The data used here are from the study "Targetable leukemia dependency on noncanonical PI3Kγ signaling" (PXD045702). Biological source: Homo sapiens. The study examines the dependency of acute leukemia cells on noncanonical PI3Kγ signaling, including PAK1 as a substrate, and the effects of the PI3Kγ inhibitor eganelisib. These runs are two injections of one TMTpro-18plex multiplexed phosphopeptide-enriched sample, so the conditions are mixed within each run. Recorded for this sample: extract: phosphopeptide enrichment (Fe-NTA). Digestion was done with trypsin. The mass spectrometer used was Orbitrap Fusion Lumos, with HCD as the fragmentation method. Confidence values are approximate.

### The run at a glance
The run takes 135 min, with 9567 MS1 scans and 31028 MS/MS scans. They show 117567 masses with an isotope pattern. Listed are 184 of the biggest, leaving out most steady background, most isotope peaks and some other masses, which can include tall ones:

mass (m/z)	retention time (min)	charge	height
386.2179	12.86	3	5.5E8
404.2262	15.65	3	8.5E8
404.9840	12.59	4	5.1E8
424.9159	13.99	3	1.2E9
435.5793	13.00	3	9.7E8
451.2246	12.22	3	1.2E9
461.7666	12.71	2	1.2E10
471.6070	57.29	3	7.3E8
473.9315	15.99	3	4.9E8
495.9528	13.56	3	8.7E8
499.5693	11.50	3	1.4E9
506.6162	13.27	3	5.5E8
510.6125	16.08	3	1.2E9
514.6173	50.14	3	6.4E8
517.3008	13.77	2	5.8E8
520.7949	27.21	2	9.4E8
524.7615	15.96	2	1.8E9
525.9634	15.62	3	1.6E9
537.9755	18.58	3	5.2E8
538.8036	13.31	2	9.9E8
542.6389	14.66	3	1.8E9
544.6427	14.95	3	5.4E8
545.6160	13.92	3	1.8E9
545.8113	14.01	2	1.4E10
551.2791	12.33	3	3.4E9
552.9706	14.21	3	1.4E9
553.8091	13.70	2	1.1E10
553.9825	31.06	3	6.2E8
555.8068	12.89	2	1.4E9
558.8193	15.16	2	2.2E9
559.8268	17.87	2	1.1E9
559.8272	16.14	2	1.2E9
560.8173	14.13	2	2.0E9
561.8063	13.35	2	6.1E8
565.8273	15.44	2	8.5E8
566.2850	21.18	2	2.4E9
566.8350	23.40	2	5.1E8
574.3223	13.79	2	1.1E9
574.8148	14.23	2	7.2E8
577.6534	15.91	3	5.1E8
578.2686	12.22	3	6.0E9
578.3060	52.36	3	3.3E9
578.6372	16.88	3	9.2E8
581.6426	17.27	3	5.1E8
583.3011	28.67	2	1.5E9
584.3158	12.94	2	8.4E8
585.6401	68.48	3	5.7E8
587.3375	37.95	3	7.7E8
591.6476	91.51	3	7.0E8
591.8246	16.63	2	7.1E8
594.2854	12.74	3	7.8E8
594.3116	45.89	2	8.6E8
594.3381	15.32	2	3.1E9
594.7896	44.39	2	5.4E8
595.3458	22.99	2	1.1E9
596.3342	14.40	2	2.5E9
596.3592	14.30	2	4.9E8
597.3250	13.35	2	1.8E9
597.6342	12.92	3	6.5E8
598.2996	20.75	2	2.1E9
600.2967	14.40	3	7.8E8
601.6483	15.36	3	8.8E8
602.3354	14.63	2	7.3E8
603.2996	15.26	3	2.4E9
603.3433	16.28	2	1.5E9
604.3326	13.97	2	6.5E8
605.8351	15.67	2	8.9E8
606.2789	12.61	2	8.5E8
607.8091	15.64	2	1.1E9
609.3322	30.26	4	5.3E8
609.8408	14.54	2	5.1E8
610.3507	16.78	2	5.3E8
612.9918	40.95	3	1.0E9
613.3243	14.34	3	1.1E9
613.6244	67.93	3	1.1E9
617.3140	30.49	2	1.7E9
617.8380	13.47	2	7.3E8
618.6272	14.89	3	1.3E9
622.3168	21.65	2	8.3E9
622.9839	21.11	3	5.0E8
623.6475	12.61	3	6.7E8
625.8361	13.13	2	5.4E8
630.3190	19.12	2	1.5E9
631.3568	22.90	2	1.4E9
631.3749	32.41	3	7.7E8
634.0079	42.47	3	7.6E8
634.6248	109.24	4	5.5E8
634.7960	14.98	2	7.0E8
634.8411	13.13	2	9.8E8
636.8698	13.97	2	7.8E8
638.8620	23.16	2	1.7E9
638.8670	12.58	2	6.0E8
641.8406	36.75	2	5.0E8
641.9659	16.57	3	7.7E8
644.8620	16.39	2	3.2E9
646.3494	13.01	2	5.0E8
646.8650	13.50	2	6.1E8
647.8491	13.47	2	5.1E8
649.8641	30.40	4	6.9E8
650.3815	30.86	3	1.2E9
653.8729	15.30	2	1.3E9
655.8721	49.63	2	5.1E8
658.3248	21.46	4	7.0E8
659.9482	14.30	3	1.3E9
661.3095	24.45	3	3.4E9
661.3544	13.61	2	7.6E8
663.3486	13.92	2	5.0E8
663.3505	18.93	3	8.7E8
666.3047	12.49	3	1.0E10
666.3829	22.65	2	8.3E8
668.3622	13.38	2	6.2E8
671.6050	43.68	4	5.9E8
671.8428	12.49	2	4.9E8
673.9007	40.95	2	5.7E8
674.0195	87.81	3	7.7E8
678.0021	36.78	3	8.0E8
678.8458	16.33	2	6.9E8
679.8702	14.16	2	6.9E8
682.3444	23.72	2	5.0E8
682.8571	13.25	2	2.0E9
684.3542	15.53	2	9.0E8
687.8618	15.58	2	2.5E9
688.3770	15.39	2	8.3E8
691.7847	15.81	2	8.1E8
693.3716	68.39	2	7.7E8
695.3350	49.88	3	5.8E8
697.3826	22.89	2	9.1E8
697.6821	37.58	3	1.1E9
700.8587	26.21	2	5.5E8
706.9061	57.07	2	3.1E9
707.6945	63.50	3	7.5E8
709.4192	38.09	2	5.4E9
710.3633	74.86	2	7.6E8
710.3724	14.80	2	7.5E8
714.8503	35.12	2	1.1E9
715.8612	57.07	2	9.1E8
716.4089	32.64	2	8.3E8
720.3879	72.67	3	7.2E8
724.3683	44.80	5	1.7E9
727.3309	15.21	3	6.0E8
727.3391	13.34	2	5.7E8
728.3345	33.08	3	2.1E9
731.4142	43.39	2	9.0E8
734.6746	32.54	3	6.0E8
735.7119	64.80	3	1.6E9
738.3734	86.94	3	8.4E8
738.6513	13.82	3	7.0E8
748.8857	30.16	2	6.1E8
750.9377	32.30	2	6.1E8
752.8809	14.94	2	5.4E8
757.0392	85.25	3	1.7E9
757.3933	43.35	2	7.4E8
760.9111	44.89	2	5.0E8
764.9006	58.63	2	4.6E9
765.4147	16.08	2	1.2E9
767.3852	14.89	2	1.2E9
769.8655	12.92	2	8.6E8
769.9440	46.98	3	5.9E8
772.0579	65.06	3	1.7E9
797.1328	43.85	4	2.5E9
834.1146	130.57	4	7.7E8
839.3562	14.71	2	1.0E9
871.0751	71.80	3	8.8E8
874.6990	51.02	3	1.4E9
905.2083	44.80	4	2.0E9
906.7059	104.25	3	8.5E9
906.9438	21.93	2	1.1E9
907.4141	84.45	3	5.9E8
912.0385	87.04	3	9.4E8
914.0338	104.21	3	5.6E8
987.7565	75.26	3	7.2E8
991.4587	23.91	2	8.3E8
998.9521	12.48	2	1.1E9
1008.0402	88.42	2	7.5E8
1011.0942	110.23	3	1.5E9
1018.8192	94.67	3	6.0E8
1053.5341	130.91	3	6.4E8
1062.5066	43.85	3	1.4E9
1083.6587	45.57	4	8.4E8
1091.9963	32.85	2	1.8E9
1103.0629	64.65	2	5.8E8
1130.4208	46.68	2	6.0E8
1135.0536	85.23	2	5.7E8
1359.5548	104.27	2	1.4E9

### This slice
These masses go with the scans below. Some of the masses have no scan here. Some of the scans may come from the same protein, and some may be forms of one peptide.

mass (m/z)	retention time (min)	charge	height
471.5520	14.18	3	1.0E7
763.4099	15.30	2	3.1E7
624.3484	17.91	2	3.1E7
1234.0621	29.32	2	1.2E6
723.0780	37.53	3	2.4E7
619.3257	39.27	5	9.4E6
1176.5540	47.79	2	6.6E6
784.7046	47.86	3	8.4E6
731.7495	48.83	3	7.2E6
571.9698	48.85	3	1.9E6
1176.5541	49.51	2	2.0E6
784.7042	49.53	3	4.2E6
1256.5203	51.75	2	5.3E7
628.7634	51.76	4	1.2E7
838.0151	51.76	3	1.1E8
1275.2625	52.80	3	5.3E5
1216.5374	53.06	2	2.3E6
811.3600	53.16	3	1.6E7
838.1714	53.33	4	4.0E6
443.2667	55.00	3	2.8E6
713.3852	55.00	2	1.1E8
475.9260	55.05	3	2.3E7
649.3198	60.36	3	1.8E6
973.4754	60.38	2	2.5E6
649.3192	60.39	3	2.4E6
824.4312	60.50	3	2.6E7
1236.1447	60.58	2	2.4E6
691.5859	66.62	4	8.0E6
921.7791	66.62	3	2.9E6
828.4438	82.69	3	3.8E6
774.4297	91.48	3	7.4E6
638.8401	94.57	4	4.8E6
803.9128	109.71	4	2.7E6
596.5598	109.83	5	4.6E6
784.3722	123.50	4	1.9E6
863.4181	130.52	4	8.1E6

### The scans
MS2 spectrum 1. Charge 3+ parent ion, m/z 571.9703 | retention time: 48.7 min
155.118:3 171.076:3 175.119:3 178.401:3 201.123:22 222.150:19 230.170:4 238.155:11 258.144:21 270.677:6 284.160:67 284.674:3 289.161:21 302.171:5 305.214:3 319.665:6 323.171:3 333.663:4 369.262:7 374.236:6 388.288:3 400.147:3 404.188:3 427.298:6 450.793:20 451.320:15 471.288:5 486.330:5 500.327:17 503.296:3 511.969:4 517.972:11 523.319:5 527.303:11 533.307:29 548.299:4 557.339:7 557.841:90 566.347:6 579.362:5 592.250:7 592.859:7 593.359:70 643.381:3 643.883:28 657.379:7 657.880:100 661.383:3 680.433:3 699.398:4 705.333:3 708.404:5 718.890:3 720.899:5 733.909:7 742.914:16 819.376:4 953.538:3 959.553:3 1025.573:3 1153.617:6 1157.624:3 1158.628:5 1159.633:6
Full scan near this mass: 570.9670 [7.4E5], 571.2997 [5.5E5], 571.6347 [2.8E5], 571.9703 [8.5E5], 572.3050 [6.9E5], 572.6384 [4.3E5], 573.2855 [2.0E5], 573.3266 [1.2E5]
Best match: [TMTpro]-K[TMTpro]YVDAETS[Phospho]L (probable) / [TMTpro]-K[TMTpro]YVDAET[Phospho]SL (unlikely)
Same sequence; the site is what is uncertain.
Annotation (top candidate): y3+ +TS[Phospho]L (400.147), b1++ +[TMTpro]-K[TMTpro] (369.262), b2++ +Y (450.793), b3++ +V (500.327), b4++ +D (557.841), b5++ +A (593.359), b6++ +E (657.880), b7++ +T (708.404), y2-H3PO4+ (201.123), y3-H3PO4+ (302.171), b7-H2O++ (699.398), b8-H3PO4++ (742.914), cleaved tag (305.214)

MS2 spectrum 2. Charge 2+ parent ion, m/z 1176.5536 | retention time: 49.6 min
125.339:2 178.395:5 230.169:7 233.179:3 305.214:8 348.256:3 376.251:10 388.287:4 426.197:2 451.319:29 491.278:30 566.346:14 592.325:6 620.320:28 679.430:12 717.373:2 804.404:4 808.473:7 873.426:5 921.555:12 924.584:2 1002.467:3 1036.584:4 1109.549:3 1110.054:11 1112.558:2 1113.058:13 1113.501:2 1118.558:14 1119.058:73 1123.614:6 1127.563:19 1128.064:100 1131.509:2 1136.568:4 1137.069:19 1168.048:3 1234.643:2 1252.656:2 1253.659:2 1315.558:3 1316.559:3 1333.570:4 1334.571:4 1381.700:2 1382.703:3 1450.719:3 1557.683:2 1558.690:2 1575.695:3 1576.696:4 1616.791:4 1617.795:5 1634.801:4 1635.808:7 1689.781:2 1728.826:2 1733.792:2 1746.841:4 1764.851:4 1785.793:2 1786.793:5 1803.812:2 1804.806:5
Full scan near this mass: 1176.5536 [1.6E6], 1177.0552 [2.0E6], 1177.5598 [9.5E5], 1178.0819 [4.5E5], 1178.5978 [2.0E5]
Best match: [TMTpro]-ADEPSS[Phospho]EESDLEIDK[TMTpro] (confident)
Annotation: y1+ +K[TMTpro] (451.319), y2+ +D (566.346), y3+ +I (679.430), y4+ +E (808.473), y5+ +L (921.555), y6+ +D (1036.584), y7+ +S (1123.614), y8+ +E (1252.656), y9+ +E (1381.700), b1+ +[TMTpro]-A (376.251), b2+ +D (491.278), b3+ +E (620.320), b4+ +P (717.373), b5+ +S (804.404), y8-H2O+ (1234.643), y10-H3PO4+ (1450.719), y12-H3PO4+ (1634.801), b6-H3PO4+ (873.426), b7-H3PO4+ (1002.467), b8-H3PO4+ (1131.509), b10-H3PO4+ (1333.570), b12-H3PO4+ (1575.695), b14-H3PO4+ (1803.812), a1+ (348.256), a3+ (592.325), parent-H3PO4++ (1127.563), parent-NH3++ (1168.048), cleaved tag (305.214), y8+ isotope (1253.659), b10-H3PO4+ isotope (1334.571), y9+ isotope (1382.703), b12-H3PO4+ isotope (1576.696), b14-H3PO4+ isotope (1804.806)

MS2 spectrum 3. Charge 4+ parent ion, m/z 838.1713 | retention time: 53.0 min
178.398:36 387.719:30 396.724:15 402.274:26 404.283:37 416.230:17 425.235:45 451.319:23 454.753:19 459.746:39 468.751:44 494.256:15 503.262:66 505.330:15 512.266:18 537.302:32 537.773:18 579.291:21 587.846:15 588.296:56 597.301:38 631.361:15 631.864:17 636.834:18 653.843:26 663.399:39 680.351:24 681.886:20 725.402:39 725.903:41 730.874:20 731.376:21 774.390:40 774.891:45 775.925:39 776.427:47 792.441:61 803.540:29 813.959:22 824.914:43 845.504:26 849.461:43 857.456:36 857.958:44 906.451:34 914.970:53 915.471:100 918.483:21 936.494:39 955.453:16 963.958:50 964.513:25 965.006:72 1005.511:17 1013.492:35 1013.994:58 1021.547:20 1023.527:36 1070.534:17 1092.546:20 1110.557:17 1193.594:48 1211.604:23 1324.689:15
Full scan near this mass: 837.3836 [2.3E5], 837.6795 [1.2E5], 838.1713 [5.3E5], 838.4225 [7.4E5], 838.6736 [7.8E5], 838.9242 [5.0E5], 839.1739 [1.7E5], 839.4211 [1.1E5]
Best match: [TMTpro]-VTGTEGSSSTLVDYTSTSSTGGS[Phospho]PVRK[TMTpro] (possible) / [TMTpro]-VTGTEGSSSTLVDYTSTSS[Phospho]TGGSPVRK[TMTpro] (unlikely) / [TMTpro]-VTGTEGSSSTLVDYTSTSST[Phospho]GGSPVRK[TMTpro] (unlikely)
Same sequence; the site is what is uncertain.
Annotation (top candidate): y1+ +K[TMTpro] (451.319), y4+ +PVR (803.540), y4++ (402.274), y9++ (636.834), y10++ +S (680.351), y11++ +T (730.874), y12++ +S (774.390), y13++ +T (824.914), y14++ +Y (906.451), y15++ +D (963.958), y16++ +V (1013.492), b1+ +[TMTpro]-V (404.283), b2+ +T (505.330), b4+ +GT (663.399), b5+ +E (792.441), b6+ +G (849.461), b7+ +S (936.494), b8+ +S (1023.527), b9+ +S (1110.557), b10+ +T (1211.604), b11+ +L (1324.689), y9-H3PO4++ (587.846), y10-H3PO4++ (631.361), y11-H3PO4++ (681.886), y12-H3PO4++ (725.402), y13-H3PO4++ (775.925), y14-H3PO4++ (857.456), y15-H3PO4++ (914.970), y15-NH3++ (955.453), y16-H3PO4++ (964.513), b7-H2O+ (918.483), b8-H2O+ (1005.511), b9-H2O+ (1092.546), b10-H2O+ (1193.594), y10-H3PO4++ isotope (631.864), y12-H3PO4++ isotope (725.903), y11++ isotope (731.376), y12++ isotope (774.891), y13-H3PO4++ isotope (776.427), y14-H3PO4++ isotope (857.958), y15-H3PO4++ isotope (915.471), y16++ isotope (1013.994)

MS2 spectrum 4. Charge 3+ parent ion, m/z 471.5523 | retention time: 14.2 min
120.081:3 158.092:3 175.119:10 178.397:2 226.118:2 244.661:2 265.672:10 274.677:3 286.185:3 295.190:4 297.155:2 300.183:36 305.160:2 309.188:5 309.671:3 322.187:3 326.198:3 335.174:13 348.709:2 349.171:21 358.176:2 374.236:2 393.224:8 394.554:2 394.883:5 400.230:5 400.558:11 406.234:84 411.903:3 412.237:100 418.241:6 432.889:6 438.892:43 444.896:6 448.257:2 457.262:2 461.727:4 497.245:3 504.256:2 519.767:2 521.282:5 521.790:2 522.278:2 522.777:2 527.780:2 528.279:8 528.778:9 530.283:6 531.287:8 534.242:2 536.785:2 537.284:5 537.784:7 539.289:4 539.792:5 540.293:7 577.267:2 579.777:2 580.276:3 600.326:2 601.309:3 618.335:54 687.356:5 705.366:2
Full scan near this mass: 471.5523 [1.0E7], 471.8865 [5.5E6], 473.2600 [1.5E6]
Best match: [TMTpro]-S[Phospho]RS[Phospho]PQAFR (confident)
Annotation: y1+ +R (175.119), y2+ +F (322.187), y3+ +A (393.224), y4+ +Q (521.282), y5+ +P (618.335), y5++ (309.671), y1-NH3+ (158.092), y2-NH3+ (305.160), y4-NH3+ (504.256), y5-NH3+ (601.309), y6-H3PO4+ (687.356), b2-H3PO4++ (265.672), b3-H3PO4++ (349.171), b5-H3PO4++ (461.727), b6-H3PO4++ (497.245), parent-H3PO4+++ (438.892), internal-PQA (297.155), immonium F (120.081)

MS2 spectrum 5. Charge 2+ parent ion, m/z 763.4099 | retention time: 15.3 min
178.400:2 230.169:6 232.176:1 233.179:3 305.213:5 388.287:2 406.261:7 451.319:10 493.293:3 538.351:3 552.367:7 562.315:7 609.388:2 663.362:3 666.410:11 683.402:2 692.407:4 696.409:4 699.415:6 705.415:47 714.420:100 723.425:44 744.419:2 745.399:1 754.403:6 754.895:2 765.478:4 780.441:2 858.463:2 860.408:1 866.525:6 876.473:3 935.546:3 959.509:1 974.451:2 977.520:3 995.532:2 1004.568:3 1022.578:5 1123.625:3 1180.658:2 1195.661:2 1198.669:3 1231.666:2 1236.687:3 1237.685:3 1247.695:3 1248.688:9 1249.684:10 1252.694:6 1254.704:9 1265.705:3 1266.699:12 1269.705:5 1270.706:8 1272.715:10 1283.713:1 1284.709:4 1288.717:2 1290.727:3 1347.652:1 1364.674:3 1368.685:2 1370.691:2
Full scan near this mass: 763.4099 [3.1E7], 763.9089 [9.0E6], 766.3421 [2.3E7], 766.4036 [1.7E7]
Best match: [TMTpro]-TSS[Phospho]TVNTK[TMTpro] (confident)
Annotation: y1+ +K[TMTpro] (451.319), y2+ +T (552.367), y3+ +N (666.410), y4+ +V (765.478), y5+ +T (866.525), b1+ +[TMTpro]-T (406.261), b2+ +S (493.293), b5+ +S[Phospho]TV (860.408), b6+ +N (974.451), y6-H3PO4+ (935.546), y7-H3PO4+ (1022.578), b3-H3PO4+ (562.315), b4-H3PO4+ (663.362), b6-H3PO4+ (876.473), b7-H3PO4+ (977.520), parent-H3PO4++ (714.420), parent-H2O++ (754.403), parent-NH3++ (754.895), cleaved tag (305.213)

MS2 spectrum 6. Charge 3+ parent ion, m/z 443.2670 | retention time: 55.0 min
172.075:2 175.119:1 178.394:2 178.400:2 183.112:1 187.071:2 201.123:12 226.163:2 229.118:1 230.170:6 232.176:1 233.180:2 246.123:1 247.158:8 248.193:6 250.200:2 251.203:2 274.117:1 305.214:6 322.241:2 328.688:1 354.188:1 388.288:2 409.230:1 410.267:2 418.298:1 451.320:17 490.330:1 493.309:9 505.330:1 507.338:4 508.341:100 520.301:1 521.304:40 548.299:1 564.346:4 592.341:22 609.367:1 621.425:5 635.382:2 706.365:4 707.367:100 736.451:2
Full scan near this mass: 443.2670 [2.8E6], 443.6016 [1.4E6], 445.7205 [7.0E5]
Best match: [TMTpro]-S[Dehydrated]FADIGK[TMTpro] (probable)
Annotation: y1+ +K[TMTpro] (451.320), y1++ (226.163), y2+ +G (508.341), y3+ +I (621.425), y4+ +D (736.451), b2+ +[TMTpro]-S[Dehydrated]F (521.304), b3+ +A (592.341), b4+ +D (707.367), y2-H2O+ (490.330), a2+ (493.309), a3+ (564.346), internal-AD (187.071), internal-DI-CO (201.123), internal-DI (229.118), cleaved tag (305.214)

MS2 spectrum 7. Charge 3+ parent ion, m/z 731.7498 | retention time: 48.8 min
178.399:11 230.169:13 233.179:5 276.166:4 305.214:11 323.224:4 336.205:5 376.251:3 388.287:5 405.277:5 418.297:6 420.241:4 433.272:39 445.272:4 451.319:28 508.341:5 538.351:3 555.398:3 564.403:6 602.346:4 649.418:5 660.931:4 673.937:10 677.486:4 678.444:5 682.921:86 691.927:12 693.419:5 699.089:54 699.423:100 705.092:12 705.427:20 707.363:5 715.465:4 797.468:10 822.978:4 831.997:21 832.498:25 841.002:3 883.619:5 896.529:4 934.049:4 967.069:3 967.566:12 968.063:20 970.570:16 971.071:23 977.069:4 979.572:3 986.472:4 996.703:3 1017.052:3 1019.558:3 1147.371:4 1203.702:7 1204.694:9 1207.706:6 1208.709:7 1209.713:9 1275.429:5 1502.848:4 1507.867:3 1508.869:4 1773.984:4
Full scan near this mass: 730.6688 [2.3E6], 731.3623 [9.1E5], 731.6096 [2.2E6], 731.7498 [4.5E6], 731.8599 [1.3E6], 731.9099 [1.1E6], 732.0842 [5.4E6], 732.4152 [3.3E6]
Best match: unidentified

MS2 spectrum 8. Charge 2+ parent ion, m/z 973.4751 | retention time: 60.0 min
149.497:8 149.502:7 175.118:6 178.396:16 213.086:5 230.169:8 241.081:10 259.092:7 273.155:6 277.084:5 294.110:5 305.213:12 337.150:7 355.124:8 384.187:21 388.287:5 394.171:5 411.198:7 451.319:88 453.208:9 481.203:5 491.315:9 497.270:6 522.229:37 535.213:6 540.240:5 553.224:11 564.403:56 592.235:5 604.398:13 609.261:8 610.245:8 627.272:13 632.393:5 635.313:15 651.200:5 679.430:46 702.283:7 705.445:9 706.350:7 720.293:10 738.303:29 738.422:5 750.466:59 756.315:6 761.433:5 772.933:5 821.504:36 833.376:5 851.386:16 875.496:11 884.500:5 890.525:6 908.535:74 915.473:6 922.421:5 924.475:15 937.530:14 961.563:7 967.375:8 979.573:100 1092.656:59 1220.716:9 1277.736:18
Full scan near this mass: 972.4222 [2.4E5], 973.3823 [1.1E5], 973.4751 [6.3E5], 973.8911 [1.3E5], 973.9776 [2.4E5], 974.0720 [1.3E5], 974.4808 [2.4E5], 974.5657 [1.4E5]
Best match: [Acetyl]-SSSS[Phospho]PTGQIASAADIK[TMTpro] (probable)
Annotation: y1+ +K[TMTpro] (451.319), y2+ +I (564.403), y3+ +D (679.430), y4+ +A (750.466), y5+ +A (821.504), y6+ +S (908.535), y7+ +A (979.573), y8+ +I (1092.656), y9+ +Q (1220.716), y10+ +G (1277.736), y12++ +PT (738.422), b9+ (967.375), y6-H2O+ (890.525), y7-H2O+ (961.563), y13-H3PO4++ (772.933), b6-H2O+ (651.200), b8-H3PO4+ (756.315), internal-PTGQ (384.187), internal-PTGQI (497.270), cleaved tag (305.213)

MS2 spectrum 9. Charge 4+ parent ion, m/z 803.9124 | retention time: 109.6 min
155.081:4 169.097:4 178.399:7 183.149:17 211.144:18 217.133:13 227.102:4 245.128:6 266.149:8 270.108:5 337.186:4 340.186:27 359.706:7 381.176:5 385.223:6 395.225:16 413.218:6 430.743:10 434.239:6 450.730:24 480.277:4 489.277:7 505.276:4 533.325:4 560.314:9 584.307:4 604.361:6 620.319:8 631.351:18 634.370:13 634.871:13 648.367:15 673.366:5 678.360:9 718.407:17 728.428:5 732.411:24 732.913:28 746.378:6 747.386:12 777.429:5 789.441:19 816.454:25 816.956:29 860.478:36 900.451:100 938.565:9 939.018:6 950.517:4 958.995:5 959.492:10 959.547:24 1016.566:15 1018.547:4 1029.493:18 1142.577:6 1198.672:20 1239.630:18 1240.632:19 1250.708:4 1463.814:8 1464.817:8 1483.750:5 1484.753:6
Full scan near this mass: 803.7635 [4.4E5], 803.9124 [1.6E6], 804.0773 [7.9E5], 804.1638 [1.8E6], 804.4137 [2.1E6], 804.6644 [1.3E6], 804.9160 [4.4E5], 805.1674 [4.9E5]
Best match: [TMTpro]-EVAGGAAVGLS[Phospho]PPAPAPFPLEPGDAATAAAR (confident)
Annotation: y5+ (489.277), y6+ +A (560.314), y7+ +A (631.351), y8+ +D (746.378), y10+ +PG (900.451), y10++ (450.730), y11+ +E (1029.493), y12+ +L (1142.577), y13+ +P (1239.630), y13++ (620.319), y15+ +PF (1483.750), y20++ (958.995), b2+ +[TMTpro]-EV (533.325), b3+ +A (604.361), b5+ +GG (718.407), b6+ +A (789.441), b7+ +A (860.478), b8+ +V (959.547), b9+ +G (1016.566), b11-H3PO4+ (1198.672), b14-H3PO4+ (1463.814), internal-PG (155.081), internal-PA (169.097), internal-PL-CO (183.149), internal-PL (211.144), internal-PF-CO (217.133), internal-EP (227.102), internal-PF (245.128), internal-PPA (266.149), internal-PGD (270.108), internal-PAPA (337.186), internal-PLE (340.186), internal-PAPF (413.218), internal-PPAPA (434.239), internal-PFPLE (584.307), y20++ isotope (959.492), y13+ isotope (1240.632), b14-H3PO4+ isotope (1464.817), y15+ isotope (1484.753)

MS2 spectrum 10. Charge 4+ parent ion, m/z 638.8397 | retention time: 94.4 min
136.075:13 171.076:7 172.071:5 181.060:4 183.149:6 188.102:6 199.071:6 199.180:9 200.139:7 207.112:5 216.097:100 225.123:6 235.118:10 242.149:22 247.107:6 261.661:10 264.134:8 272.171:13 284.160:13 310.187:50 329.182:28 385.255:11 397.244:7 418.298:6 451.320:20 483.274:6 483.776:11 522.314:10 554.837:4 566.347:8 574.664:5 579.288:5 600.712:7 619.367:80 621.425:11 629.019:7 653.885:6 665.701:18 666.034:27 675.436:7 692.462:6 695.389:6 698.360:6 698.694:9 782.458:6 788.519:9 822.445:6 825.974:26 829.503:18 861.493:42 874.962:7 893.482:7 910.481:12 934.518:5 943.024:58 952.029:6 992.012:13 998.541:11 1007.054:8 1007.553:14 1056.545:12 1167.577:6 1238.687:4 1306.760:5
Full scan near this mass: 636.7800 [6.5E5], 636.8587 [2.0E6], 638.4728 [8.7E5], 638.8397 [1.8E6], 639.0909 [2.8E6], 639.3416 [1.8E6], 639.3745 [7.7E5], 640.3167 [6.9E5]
Best match: unidentified

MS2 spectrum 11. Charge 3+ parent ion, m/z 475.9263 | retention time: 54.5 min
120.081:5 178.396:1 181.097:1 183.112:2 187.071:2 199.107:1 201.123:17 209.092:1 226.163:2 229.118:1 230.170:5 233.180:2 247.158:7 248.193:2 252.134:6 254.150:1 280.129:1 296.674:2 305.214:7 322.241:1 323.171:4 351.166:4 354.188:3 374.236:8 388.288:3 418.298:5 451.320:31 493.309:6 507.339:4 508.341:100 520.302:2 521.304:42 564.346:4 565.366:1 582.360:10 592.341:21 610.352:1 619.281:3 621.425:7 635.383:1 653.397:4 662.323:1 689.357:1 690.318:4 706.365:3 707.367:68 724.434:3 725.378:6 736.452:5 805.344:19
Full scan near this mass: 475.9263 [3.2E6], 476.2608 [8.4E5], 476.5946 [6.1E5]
Against scan 6, this peptide measures about 97.98 Da heavier. Recurring here: that scan's y1+, y1++, y2+, y3+ and y4+. Shifted by that mass: that scan's b2+ to 619.281, b3+ to 690.318, b4+ to 805.344.
Best match: [TMTpro]-S[Phospho]FADIGK[TMTpro] (confident)
Annotation: y1+ +K[TMTpro] (451.320), y1++ (226.163), y2+ +G (508.341), y3+ +I (621.425), y4+ +D (736.452), b2+ +[TMTpro]-S[Phospho]F (619.281), b3+ +A (690.318), b4+ +D (805.344), b2-H3PO4+ (521.304), b3-H3PO4+ (592.341), b4-H3PO4+ (707.367), a3+ (662.323), internal-AD (187.071), internal-DI-CO (201.123), internal-DI (229.118), immonium F (120.081), cleaved tag (305.214)

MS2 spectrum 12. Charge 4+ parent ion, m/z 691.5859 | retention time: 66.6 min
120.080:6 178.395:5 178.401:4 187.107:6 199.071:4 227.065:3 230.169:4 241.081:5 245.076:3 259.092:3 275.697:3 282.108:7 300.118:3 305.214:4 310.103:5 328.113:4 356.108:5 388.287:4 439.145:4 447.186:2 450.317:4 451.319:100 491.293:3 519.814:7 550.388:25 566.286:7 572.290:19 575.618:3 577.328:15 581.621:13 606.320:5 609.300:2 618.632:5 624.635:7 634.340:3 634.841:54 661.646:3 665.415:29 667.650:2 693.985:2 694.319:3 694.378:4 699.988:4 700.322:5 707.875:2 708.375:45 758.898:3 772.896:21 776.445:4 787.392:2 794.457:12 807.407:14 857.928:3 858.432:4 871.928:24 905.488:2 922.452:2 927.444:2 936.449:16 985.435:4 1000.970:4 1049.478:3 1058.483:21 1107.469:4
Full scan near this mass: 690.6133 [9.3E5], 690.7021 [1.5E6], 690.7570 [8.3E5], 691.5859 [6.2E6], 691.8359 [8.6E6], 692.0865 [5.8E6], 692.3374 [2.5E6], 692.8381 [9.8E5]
Best match: [TMTpro]-WDK[TMTpro]DDFES[Phospho]EEEDVK[TMTpro] (confident)
Annotation: y1+ +K[TMTpro] (451.319), y2+ +V (550.388), y2++ (275.697), y3+ +D (665.415), y4+ +E (794.457), b1+ +[TMTpro]-W (491.293), b2+ +D (606.320), b3++ +K[TMTpro] (519.814), b4++ +D (577.328), b5++ +D (634.841), b6++ +F (708.375), b7++ +E (772.896), b10++ +S[Phospho]EE (985.435), b12++ +ED (1107.469), y4-H2O+ (776.445), y5-H2O+ (905.488), b8-H3PO4++ (807.407), b9-H3PO4++ (871.928), b10-H3PO4++ (936.449), b11-H3PO4++ (1000.970), b12-H3PO4++ (1058.483), internal-ED-H2O (227.065), internal-EE-H2O (241.081), internal-ED (245.076), internal-EE (259.092), immonium F (120.080), cleaved tag (305.214)

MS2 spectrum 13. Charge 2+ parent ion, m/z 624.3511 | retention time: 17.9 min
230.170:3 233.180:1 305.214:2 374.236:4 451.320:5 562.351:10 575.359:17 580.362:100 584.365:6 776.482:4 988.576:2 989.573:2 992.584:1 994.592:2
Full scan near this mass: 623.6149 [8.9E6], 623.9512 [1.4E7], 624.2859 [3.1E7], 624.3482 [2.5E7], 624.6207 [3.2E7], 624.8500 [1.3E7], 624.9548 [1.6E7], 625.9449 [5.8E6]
Best match: unknown

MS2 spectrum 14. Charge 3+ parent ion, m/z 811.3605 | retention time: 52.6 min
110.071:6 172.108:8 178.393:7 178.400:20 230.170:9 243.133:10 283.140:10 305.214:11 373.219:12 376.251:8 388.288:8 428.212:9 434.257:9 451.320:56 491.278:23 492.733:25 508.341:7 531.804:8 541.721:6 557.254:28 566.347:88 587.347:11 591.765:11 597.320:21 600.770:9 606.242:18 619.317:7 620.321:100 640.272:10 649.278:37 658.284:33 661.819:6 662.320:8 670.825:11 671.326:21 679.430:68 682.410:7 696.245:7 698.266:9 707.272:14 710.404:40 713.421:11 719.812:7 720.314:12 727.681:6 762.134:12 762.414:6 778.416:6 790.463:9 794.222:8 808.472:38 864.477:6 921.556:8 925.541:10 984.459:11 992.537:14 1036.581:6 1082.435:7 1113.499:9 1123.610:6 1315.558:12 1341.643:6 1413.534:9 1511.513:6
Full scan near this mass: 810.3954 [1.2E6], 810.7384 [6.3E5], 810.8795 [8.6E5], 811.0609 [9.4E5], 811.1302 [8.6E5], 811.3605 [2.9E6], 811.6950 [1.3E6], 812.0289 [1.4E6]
Against scan 2, this peptide measures about 79.97 Da heavier. The peaks in common include scan 2's b3+, y1+, y2+, y3+, y4+, y5+, y6+ and y7+.
Best match: [TMTpro]-ADEPS[Phospho]S[Phospho]EESDLEIDK[TMTpro] (confident)
Annotation: y1+ +K[TMTpro] (451.320), y2+ +D (566.347), y3+ +I (679.430), y4+ +E (808.472), y5+ +L (921.556), y6+ +D (1036.581), y7+ +S (1123.610), b1+ +[TMTpro]-A (376.251), b2+ +D (491.278), b3+ +E (620.321), b10+ (1511.513), y4-H2O+ (790.463), b7-H3PO4+ (1082.435), b10-H3PO4+ (1413.534), internal-LE (243.133), cleaved tag (305.214)

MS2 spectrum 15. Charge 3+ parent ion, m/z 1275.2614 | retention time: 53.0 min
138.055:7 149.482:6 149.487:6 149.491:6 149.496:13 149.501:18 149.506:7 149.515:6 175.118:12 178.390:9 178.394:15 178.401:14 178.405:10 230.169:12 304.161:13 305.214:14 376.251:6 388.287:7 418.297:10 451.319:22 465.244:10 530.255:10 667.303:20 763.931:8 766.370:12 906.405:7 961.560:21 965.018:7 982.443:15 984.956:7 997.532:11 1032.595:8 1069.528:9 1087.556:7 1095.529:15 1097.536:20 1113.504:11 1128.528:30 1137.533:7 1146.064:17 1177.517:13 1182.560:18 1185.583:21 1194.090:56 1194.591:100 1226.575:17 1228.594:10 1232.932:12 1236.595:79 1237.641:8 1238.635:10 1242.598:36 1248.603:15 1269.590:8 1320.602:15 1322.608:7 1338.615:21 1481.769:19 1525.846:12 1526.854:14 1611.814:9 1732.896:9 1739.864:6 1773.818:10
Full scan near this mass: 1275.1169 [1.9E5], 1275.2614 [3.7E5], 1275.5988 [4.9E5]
Best match: [TMTpro]-C[Carbamidomethyl]SDVSELSSS[Phospho]PPGPYHQEPYVC[Carbamidomethyl]K[TMTpro]PEER picked at isotope +1 (probable)
Annotation: y1+ +R (175.118), y2+ +E (304.161), y4+ +PE (530.255), y9+ (1481.769), y17++ (1194.090), b1+ +[TMTpro]-C[Carbamidomethyl] (465.244), b3+ +SD (667.303), b4+ +V (766.370), b6+ +SE (982.443), b7+ +L (1095.529), b8+ +S (1182.560), b9+ +S (1269.590), y17-NH3++ (1185.583), y18-H3PO4++ (1228.594), b10-H3PO4+ (1338.615), cleaved tag (305.214), y17++ isotope (1194.591)

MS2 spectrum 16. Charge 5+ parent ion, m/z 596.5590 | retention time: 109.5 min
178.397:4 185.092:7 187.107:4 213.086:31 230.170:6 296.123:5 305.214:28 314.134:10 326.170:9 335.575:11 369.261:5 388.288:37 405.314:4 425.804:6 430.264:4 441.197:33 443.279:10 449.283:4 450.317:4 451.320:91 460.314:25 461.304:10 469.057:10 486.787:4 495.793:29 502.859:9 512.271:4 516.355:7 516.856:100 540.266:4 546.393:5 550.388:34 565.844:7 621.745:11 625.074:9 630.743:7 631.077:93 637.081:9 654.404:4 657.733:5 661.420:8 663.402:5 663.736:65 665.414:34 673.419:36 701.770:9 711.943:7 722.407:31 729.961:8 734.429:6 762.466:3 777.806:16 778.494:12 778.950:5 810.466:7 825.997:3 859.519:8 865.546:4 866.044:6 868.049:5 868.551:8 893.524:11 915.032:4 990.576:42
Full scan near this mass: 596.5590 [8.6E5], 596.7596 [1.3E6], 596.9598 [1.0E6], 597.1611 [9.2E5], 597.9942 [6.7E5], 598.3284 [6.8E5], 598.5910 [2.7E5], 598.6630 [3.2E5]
Best match: [TMTpro]-K[TMTpro]LS[Phospho]LPTDLK[TMTpro]PDLDVK[TMTpro] (confident)
Annotation: y1+ +K[TMTpro] (451.320), y2+ +V (550.388), y3+ +D (665.414), y4+ +L (778.494), y5+ +D (893.524), y6+ +P (990.576), y6++ (495.793), y7++ +K[TMTpro] (711.943), y9++ +DL (825.997), b1++ +[TMTpro]-K[TMTpro] (369.261), b2++ +L (425.804), b4++ +S[Phospho]L (565.844), b7++ +PTD (722.407), b8++ +L (778.950), b9+++ +K[TMTpro] (663.736), b11+++ +PD (734.429), b13+++ +LD (810.466), y6-H2O++ (486.787), b3-H3PO4++ (460.314), b4-H3PO4++ (516.856), b7-H3PO4++ (673.419), b8-H3PO4++ (729.961), internal-PD-CO (185.092), internal-PD (213.086), internal-PTD-H2O (296.123), internal-PTD (314.134), internal-PDL (326.170), internal-PDLD (441.197), internal-PDLDV (540.266), internal-LK[TMTpro] (546.393), internal-DLK[TMTpro] (661.420), internal-TDLK[TMTpro] (762.466), internal-PTDLK[TMTpro] (859.519), cleaved tag (305.214)

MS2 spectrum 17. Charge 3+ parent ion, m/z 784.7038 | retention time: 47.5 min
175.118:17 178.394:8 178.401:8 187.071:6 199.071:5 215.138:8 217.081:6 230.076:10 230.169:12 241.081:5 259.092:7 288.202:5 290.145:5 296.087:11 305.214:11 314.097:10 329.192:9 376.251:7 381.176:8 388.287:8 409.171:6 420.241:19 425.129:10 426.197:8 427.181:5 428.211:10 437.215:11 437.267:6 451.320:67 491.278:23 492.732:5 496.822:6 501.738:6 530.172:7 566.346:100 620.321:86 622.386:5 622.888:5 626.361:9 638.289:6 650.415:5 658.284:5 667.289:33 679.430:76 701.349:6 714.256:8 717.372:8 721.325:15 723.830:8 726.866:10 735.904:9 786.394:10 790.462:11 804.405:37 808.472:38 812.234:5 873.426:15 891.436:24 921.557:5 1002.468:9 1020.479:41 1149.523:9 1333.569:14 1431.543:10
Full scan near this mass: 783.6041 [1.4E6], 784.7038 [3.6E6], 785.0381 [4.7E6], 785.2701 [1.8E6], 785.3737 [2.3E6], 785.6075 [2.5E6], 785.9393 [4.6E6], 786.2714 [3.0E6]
Same neutral mass as scan 2, at another charge, but 2 min earlier. A modification may sit on another residue here, which would move the fragments between the two sites. Shared peaks include that scan's b3+, b4+, b5+, y1+, y2+, y3+, y4+ and y5+.
Best match: [TMTpro]-ADEPSSEES[Phospho]DLEIDK[TMTpro] (confident)
Annotation: y1+ +K[TMTpro] (451.320), y2+ +D (566.346), y3+ +I (679.430), y4+ +E (808.472), y5+ +L (921.557), b1+ +[TMTpro]-A (376.251), b2+ +D (491.278), b3+ +E (620.321), b4+ +P (717.372), b5+ +S (804.405), b6+ +S (891.436), b7+ +E (1020.479), b8+ +E (1149.523), b10+ +S[Phospho]D (1431.543), y4-H2O+ (790.462), b5-H2O+ (786.394), b6-H2O+ (873.426), b7-H2O+ (1002.468), b10-H3PO4+ (1333.569), internal-SE-H2O (199.071), internal-SE (217.081), internal-EE-H2O (241.081), internal-EE (259.092), cleaved tag (305.214)

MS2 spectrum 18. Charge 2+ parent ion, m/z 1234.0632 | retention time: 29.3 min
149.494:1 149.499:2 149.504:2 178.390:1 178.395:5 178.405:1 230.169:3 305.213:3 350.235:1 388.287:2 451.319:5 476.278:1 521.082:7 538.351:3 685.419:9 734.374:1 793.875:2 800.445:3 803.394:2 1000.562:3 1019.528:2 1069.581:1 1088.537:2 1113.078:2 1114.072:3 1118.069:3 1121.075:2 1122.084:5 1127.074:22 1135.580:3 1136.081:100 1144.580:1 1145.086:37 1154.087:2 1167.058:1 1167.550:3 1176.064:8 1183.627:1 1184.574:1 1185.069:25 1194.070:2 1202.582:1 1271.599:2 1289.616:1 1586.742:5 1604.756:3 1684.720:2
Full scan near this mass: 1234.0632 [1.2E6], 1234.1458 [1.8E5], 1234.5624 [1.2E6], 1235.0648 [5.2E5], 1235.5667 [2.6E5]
Best match: [TMTpro]-GNGSGGS[Phospho]RENS[Phospho]TVDFSK[TMTpro] (likely) / [TMTpro]-GNGSGGS[Phospho]RENST[Phospho]VDFSK[TMTpro] (unlikely)
Same sequence; the site is what is uncertain.
Annotation (top candidate): y1+ +K[TMTpro] (451.319), y2+ +S (538.351), y3+ +F (685.419), y4+ +D (800.445), y6+ +TV (1000.562), y7+ +S[Phospho] (1167.550), b2+ +[TMTpro]-GN (476.278), b6+ (734.374), y7-H3PO4+ (1069.581), y8-H3PO4+ (1183.627), b7-H3PO4+ (803.394), b9-H3PO4+ (1088.537), b10-H3PO4+ (1202.582), b14-H3PO4+ (1684.720), parent-H3PO4++ (1185.069), cleaved tag (305.213)

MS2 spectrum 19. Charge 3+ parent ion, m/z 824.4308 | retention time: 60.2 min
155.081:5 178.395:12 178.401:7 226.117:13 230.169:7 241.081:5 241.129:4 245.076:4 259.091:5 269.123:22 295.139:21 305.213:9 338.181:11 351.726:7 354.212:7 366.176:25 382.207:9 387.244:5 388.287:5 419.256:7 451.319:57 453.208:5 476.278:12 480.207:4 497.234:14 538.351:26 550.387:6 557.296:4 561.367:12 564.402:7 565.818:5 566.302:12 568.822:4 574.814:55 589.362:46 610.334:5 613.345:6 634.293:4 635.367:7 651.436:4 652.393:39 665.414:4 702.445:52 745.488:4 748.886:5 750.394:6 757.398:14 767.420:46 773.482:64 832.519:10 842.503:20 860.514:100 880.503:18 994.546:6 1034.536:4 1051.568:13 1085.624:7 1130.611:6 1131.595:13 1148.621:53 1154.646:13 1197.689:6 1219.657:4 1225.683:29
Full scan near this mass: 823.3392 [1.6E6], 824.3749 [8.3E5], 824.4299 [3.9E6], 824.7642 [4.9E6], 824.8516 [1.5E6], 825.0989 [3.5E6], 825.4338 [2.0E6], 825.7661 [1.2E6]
Best match: [TMTpro]-NGILASPQS[Phospho]APGNLDNSK[TMTpro] (confident)
Annotation: y1+ +K[TMTpro] (451.319), y2+ +S (538.351), y3+ +N (652.393), y4+ +D (767.420), y5+ +L (880.503), y6+ +N (994.546), y7+ +G (1051.568), y8+ +P (1148.621), y8++ (574.814), y9+ +A (1219.657), y9++ (610.334), b1+ +[TMTpro]-N (419.256), b2+ +G (476.278), b3+ +I (589.362), b4+ +L (702.445), b5+ +A (773.482), b6+ +S (860.514), b8+ +PQ (1085.624), y3-NH3+ (635.367), y4-NH3+ (750.394), y7-NH3+ (1034.536), y8-H2O+ (1130.611), y8-NH3+ (1131.595), y8-NH3++ (566.302), y12-H3PO4++ (757.398), b6-H2O+ (842.503), b9-H3PO4+ (1154.646), b10-H3PO4+ (1225.683), a3+ (561.367), a5+ (745.488), a6+ (832.519), internal-PG (155.081), internal-PQ (226.117), internal-PGN (269.123), internal-PGNL (382.207), internal-PGNLD (497.234), cleaved tag (305.213)

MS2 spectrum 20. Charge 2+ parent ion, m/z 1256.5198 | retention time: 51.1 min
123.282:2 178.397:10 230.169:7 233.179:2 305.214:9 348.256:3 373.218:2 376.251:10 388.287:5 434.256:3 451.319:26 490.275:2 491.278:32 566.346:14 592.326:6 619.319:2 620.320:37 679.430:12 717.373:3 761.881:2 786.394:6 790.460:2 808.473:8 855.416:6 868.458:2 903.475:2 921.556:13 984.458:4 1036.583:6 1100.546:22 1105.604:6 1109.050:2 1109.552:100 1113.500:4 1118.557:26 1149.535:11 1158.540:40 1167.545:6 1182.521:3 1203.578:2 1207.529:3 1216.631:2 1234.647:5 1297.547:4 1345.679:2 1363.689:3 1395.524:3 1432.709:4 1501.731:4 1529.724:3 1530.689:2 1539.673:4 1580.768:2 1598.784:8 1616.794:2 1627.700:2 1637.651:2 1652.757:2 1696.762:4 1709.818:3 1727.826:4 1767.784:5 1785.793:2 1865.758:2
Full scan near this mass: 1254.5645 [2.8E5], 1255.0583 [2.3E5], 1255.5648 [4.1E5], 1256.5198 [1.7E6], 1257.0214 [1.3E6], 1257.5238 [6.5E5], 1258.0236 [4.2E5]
Compared with scan 14, this peptide measures about 79.97 Da heavier. The peaks in common include scan 14's b2+, b3+, y1+, y2+, y3+, y4+, y5+ and y6+. Moved by the same mass: that scan's y7+ to 1203.578.
Best match: [TMTpro]-ADEPS[Phospho]S[Phospho]EES[Phospho]DLEIDK[TMTpro] (confident)
Annotation: y1+ +K[TMTpro] (451.319), y2+ +D (566.346), y3+ +I (679.430), y4+ +E (808.473), y5+ +L (921.556), y6+ +D (1036.583), y7+ +S[Phospho] (1203.578), b1+ +[TMTpro]-A (376.251), b2+ +D (491.278), b3+ +E (620.320), b4+ +P (717.373), y4-H2O+ (790.460), y7-H3PO4+ (1105.604), y8-H3PO4+ (1234.647), y9-H3PO4+ (1363.689), y10-H3PO4+ (1530.689), b5-H3PO4+ (786.394), a1+ (348.256), a3+ (592.326), parent-H3PO4++ (1207.529), cleaved tag (305.214)

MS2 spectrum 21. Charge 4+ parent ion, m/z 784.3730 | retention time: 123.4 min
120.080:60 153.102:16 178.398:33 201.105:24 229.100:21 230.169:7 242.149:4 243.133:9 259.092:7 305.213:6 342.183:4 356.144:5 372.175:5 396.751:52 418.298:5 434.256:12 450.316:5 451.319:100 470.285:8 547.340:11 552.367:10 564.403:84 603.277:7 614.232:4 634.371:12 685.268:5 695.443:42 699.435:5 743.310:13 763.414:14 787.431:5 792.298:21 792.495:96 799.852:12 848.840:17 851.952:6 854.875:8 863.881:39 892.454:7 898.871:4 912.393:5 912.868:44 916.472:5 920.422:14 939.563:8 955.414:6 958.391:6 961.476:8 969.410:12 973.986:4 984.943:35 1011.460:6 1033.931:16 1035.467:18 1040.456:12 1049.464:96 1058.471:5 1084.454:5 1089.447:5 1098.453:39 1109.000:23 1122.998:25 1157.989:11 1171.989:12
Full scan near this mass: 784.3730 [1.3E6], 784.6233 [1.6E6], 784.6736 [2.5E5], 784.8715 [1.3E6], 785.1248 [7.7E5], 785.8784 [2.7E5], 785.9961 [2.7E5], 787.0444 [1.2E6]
Best match: no reliable match

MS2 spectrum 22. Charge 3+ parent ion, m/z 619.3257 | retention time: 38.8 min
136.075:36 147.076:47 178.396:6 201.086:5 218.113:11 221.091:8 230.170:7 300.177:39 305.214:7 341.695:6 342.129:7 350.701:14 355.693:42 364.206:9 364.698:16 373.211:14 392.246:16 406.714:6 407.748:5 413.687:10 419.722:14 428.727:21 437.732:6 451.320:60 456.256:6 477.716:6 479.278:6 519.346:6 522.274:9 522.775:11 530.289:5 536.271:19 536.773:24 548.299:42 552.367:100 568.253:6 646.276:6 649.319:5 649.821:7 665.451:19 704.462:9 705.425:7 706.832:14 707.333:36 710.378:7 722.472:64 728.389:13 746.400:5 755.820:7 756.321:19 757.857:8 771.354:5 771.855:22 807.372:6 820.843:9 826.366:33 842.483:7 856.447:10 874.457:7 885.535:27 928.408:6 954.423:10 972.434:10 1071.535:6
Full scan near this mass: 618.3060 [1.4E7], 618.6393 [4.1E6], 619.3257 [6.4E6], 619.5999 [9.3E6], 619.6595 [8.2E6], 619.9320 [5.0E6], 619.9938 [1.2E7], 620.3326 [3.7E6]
Best match: unidentified

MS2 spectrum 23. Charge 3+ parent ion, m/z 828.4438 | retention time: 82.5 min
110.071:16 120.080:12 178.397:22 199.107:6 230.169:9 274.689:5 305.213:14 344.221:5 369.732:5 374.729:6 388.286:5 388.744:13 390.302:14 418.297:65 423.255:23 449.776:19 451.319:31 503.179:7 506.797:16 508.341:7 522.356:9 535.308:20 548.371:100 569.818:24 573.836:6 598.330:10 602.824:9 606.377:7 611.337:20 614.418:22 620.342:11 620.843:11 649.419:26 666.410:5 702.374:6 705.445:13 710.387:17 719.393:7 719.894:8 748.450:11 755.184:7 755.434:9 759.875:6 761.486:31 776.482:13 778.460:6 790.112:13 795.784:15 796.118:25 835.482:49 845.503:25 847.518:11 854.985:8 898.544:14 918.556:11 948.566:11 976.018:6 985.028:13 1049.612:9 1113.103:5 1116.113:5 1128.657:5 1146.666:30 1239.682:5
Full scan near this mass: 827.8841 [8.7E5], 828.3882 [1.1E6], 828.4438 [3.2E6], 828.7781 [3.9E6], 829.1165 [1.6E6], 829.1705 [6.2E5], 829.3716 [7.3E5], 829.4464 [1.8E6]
Best match: [TMTpro]-IPVFHNGS[Phospho]TPTLGETPK[TMTpro] (probable) / [TMTpro]-IPVFHNGST[Phospho]PTLGETPK[TMTpro] (unlikely)
Same sequence; the site is what is uncertain.
Annotation (top candidate): y1+ +K[TMTpro] (451.319), y2+ +P (548.371), y2++ (274.689), y3+ +T (649.419), y4+ +E (778.460), y5+ +G (835.482), y6+ +L (948.566), y7+ +T (1049.612), y8+ +P (1146.666), y8++ (573.836), b1+ +[TMTpro]-I (418.297), b3+ +PV (614.418), b4+ +F (761.486), b5+ +H (898.544), b5++ (449.776), b6++ +N (506.797), b7++ +G (535.308), y8-H2O+ (1128.657), b8-H3PO4++ (569.818), b9-H3PO4+ (1239.682), b9-H3PO4++ (620.342), b11-H3PO4++ (719.393), a1+ (390.302), parent-H3PO4+++ (795.784), internal-TP (199.107), immonium H (110.071), immonium F (120.080), cleaved tag (305.213), b9-H3PO4++ isotope (620.843), b11-H3PO4++ isotope (719.894), parent-H3PO4+++ isotope (796.118)

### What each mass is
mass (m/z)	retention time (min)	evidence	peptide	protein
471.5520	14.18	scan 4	[TMTpro]-S[Phospho]RS[Phospho]PQAFR	RBBP6
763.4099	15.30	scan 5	[TMTpro]-TSS[Phospho]TVNTK[TMTpro]	SLC4A7
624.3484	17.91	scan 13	not assigned	-
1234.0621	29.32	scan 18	[TMTpro]-GNGSGGS[Phospho]RENS[Phospho]TVDFSK[TMTpro] (site uncertain)	SLC4A7
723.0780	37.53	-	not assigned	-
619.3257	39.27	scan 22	not assigned	-
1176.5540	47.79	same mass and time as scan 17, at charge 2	[TMTpro]-ADEPSSEES[Phospho]DLEIDK[TMTpro]	ST13P4 (or a close relative)
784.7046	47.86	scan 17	[TMTpro]-ADEPSSEES[Phospho]DLEIDK[TMTpro]	ST13P4 (or a close relative)
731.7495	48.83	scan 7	not assigned	-
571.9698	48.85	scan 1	[TMTpro]-K[TMTpro]YVDAETS[Phospho]L (site uncertain)	SLC4A7
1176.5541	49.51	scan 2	[TMTpro]-ADEPSS[Phospho]EESDLEIDK[TMTpro]	ST13P4 (or a close relative)
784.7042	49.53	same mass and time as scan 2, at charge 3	[TMTpro]-ADEPSS[Phospho]EESDLEIDK[TMTpro]	ST13P4 (or a close relative)
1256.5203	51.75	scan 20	[TMTpro]-ADEPS[Phospho]S[Phospho]EES[Phospho]DLEIDK[TMTpro]	ST13P4 (or a close relative)
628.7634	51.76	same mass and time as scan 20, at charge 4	[TMTpro]-ADEPS[Phospho]S[Phospho]EES[Phospho]DLEIDK[TMTpro]	ST13P4 (or a close relative)
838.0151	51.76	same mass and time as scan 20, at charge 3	[TMTpro]-ADEPS[Phospho]S[Phospho]EES[Phospho]DLEIDK[TMTpro]	ST13P4 (or a close relative)
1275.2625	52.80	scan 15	[TMTpro]-C[Carbamidomethyl]SDVSELSSS[Phospho]PPGPYHQEPYVC[Carbamidomethyl]K[TMTpro]PEER picked at isotope +1	PRKAB1
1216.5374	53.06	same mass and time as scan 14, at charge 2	[TMTpro]-ADEPS[Phospho]S[Phospho]EESDLEIDK[TMTpro]	ST13P4 (or a close relative)
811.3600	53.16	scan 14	[TMTpro]-ADEPS[Phospho]S[Phospho]EESDLEIDK[TMTpro]	ST13P4 (or a close relative)
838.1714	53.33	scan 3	[TMTpro]-VTGTEGSSSTLVDYTSTSSTGGS[Phospho]PVRK[TMTpro] (site uncertain)	RBBP6
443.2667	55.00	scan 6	[TMTpro]-S[Dehydrated]FADIGK[TMTpro]	SLC4A7 (or a close relative)
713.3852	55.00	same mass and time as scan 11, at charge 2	[TMTpro]-S[Phospho]FADIGK[TMTpro]	SLC4A7 (or a close relative)
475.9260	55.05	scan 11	[TMTpro]-S[Phospho]FADIGK[TMTpro]	SLC4A7 (or a close relative)
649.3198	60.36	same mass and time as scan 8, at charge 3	[Acetyl]-SSSS[Phospho]PTGQIASAADIK[TMTpro]	SIX4
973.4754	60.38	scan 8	[Acetyl]-SSSS[Phospho]PTGQIASAADIK[TMTpro]	SIX4
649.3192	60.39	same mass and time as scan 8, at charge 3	[Acetyl]-SSSS[Phospho]PTGQIASAADIK[TMTpro]	SIX4
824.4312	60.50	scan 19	[TMTpro]-NGILASPQS[Phospho]APGNLDNSK[TMTpro]	a variant or close relative of SLC4A7
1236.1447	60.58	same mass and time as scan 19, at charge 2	[TMTpro]-NGILASPQS[Phospho]APGNLDNSK[TMTpro]	a variant or close relative of SLC4A7
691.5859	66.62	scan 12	[TMTpro]-WDK[TMTpro]DDFES[Phospho]EEEDVK[TMTpro]	RBBP6
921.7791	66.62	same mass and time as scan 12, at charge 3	[TMTpro]-WDK[TMTpro]DDFES[Phospho]EEEDVK[TMTpro]	RBBP6
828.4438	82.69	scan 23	[TMTpro]-IPVFHNGS[Phospho]TPTLGETPK[TMTpro] (site uncertain)	SLC4A7
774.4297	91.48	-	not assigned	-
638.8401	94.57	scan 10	not assigned	-
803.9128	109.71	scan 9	[TMTpro]-EVAGGAAVGLS[Phospho]PPAPAPFPLEPGDAATAAAR	SIX4
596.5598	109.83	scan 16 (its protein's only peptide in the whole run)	[TMTpro]-K[TMTpro]LS[Phospho]LPTDLK[TMTpro]PDLDVK[TMTpro]	STXBP5 (rests on one peptide)
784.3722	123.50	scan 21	not assigned	-
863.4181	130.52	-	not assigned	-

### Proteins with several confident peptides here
- Scans 1, 5, 6, 11, 18, 19 and 23: 6 peptides of Sodium bicarbonate cotransporter 3 (SLC4A7, Q9Y6M7) or of its close relatives.
- Scans 3, 4 and 12: 3 peptides of E3 ubiquitin-protein ligase RBBP6 (RBBP6, Q7Z6E9). These scans cover residues 770-777, 1255-1281 and 1321-1334 of its 1792 residues.
- Scans 8 and 9: 2 peptides of Homeobox protein SIX4 (SIX4, Q9UIU6). These scans cover residues 2-17 and 34-64 of its 781 residues.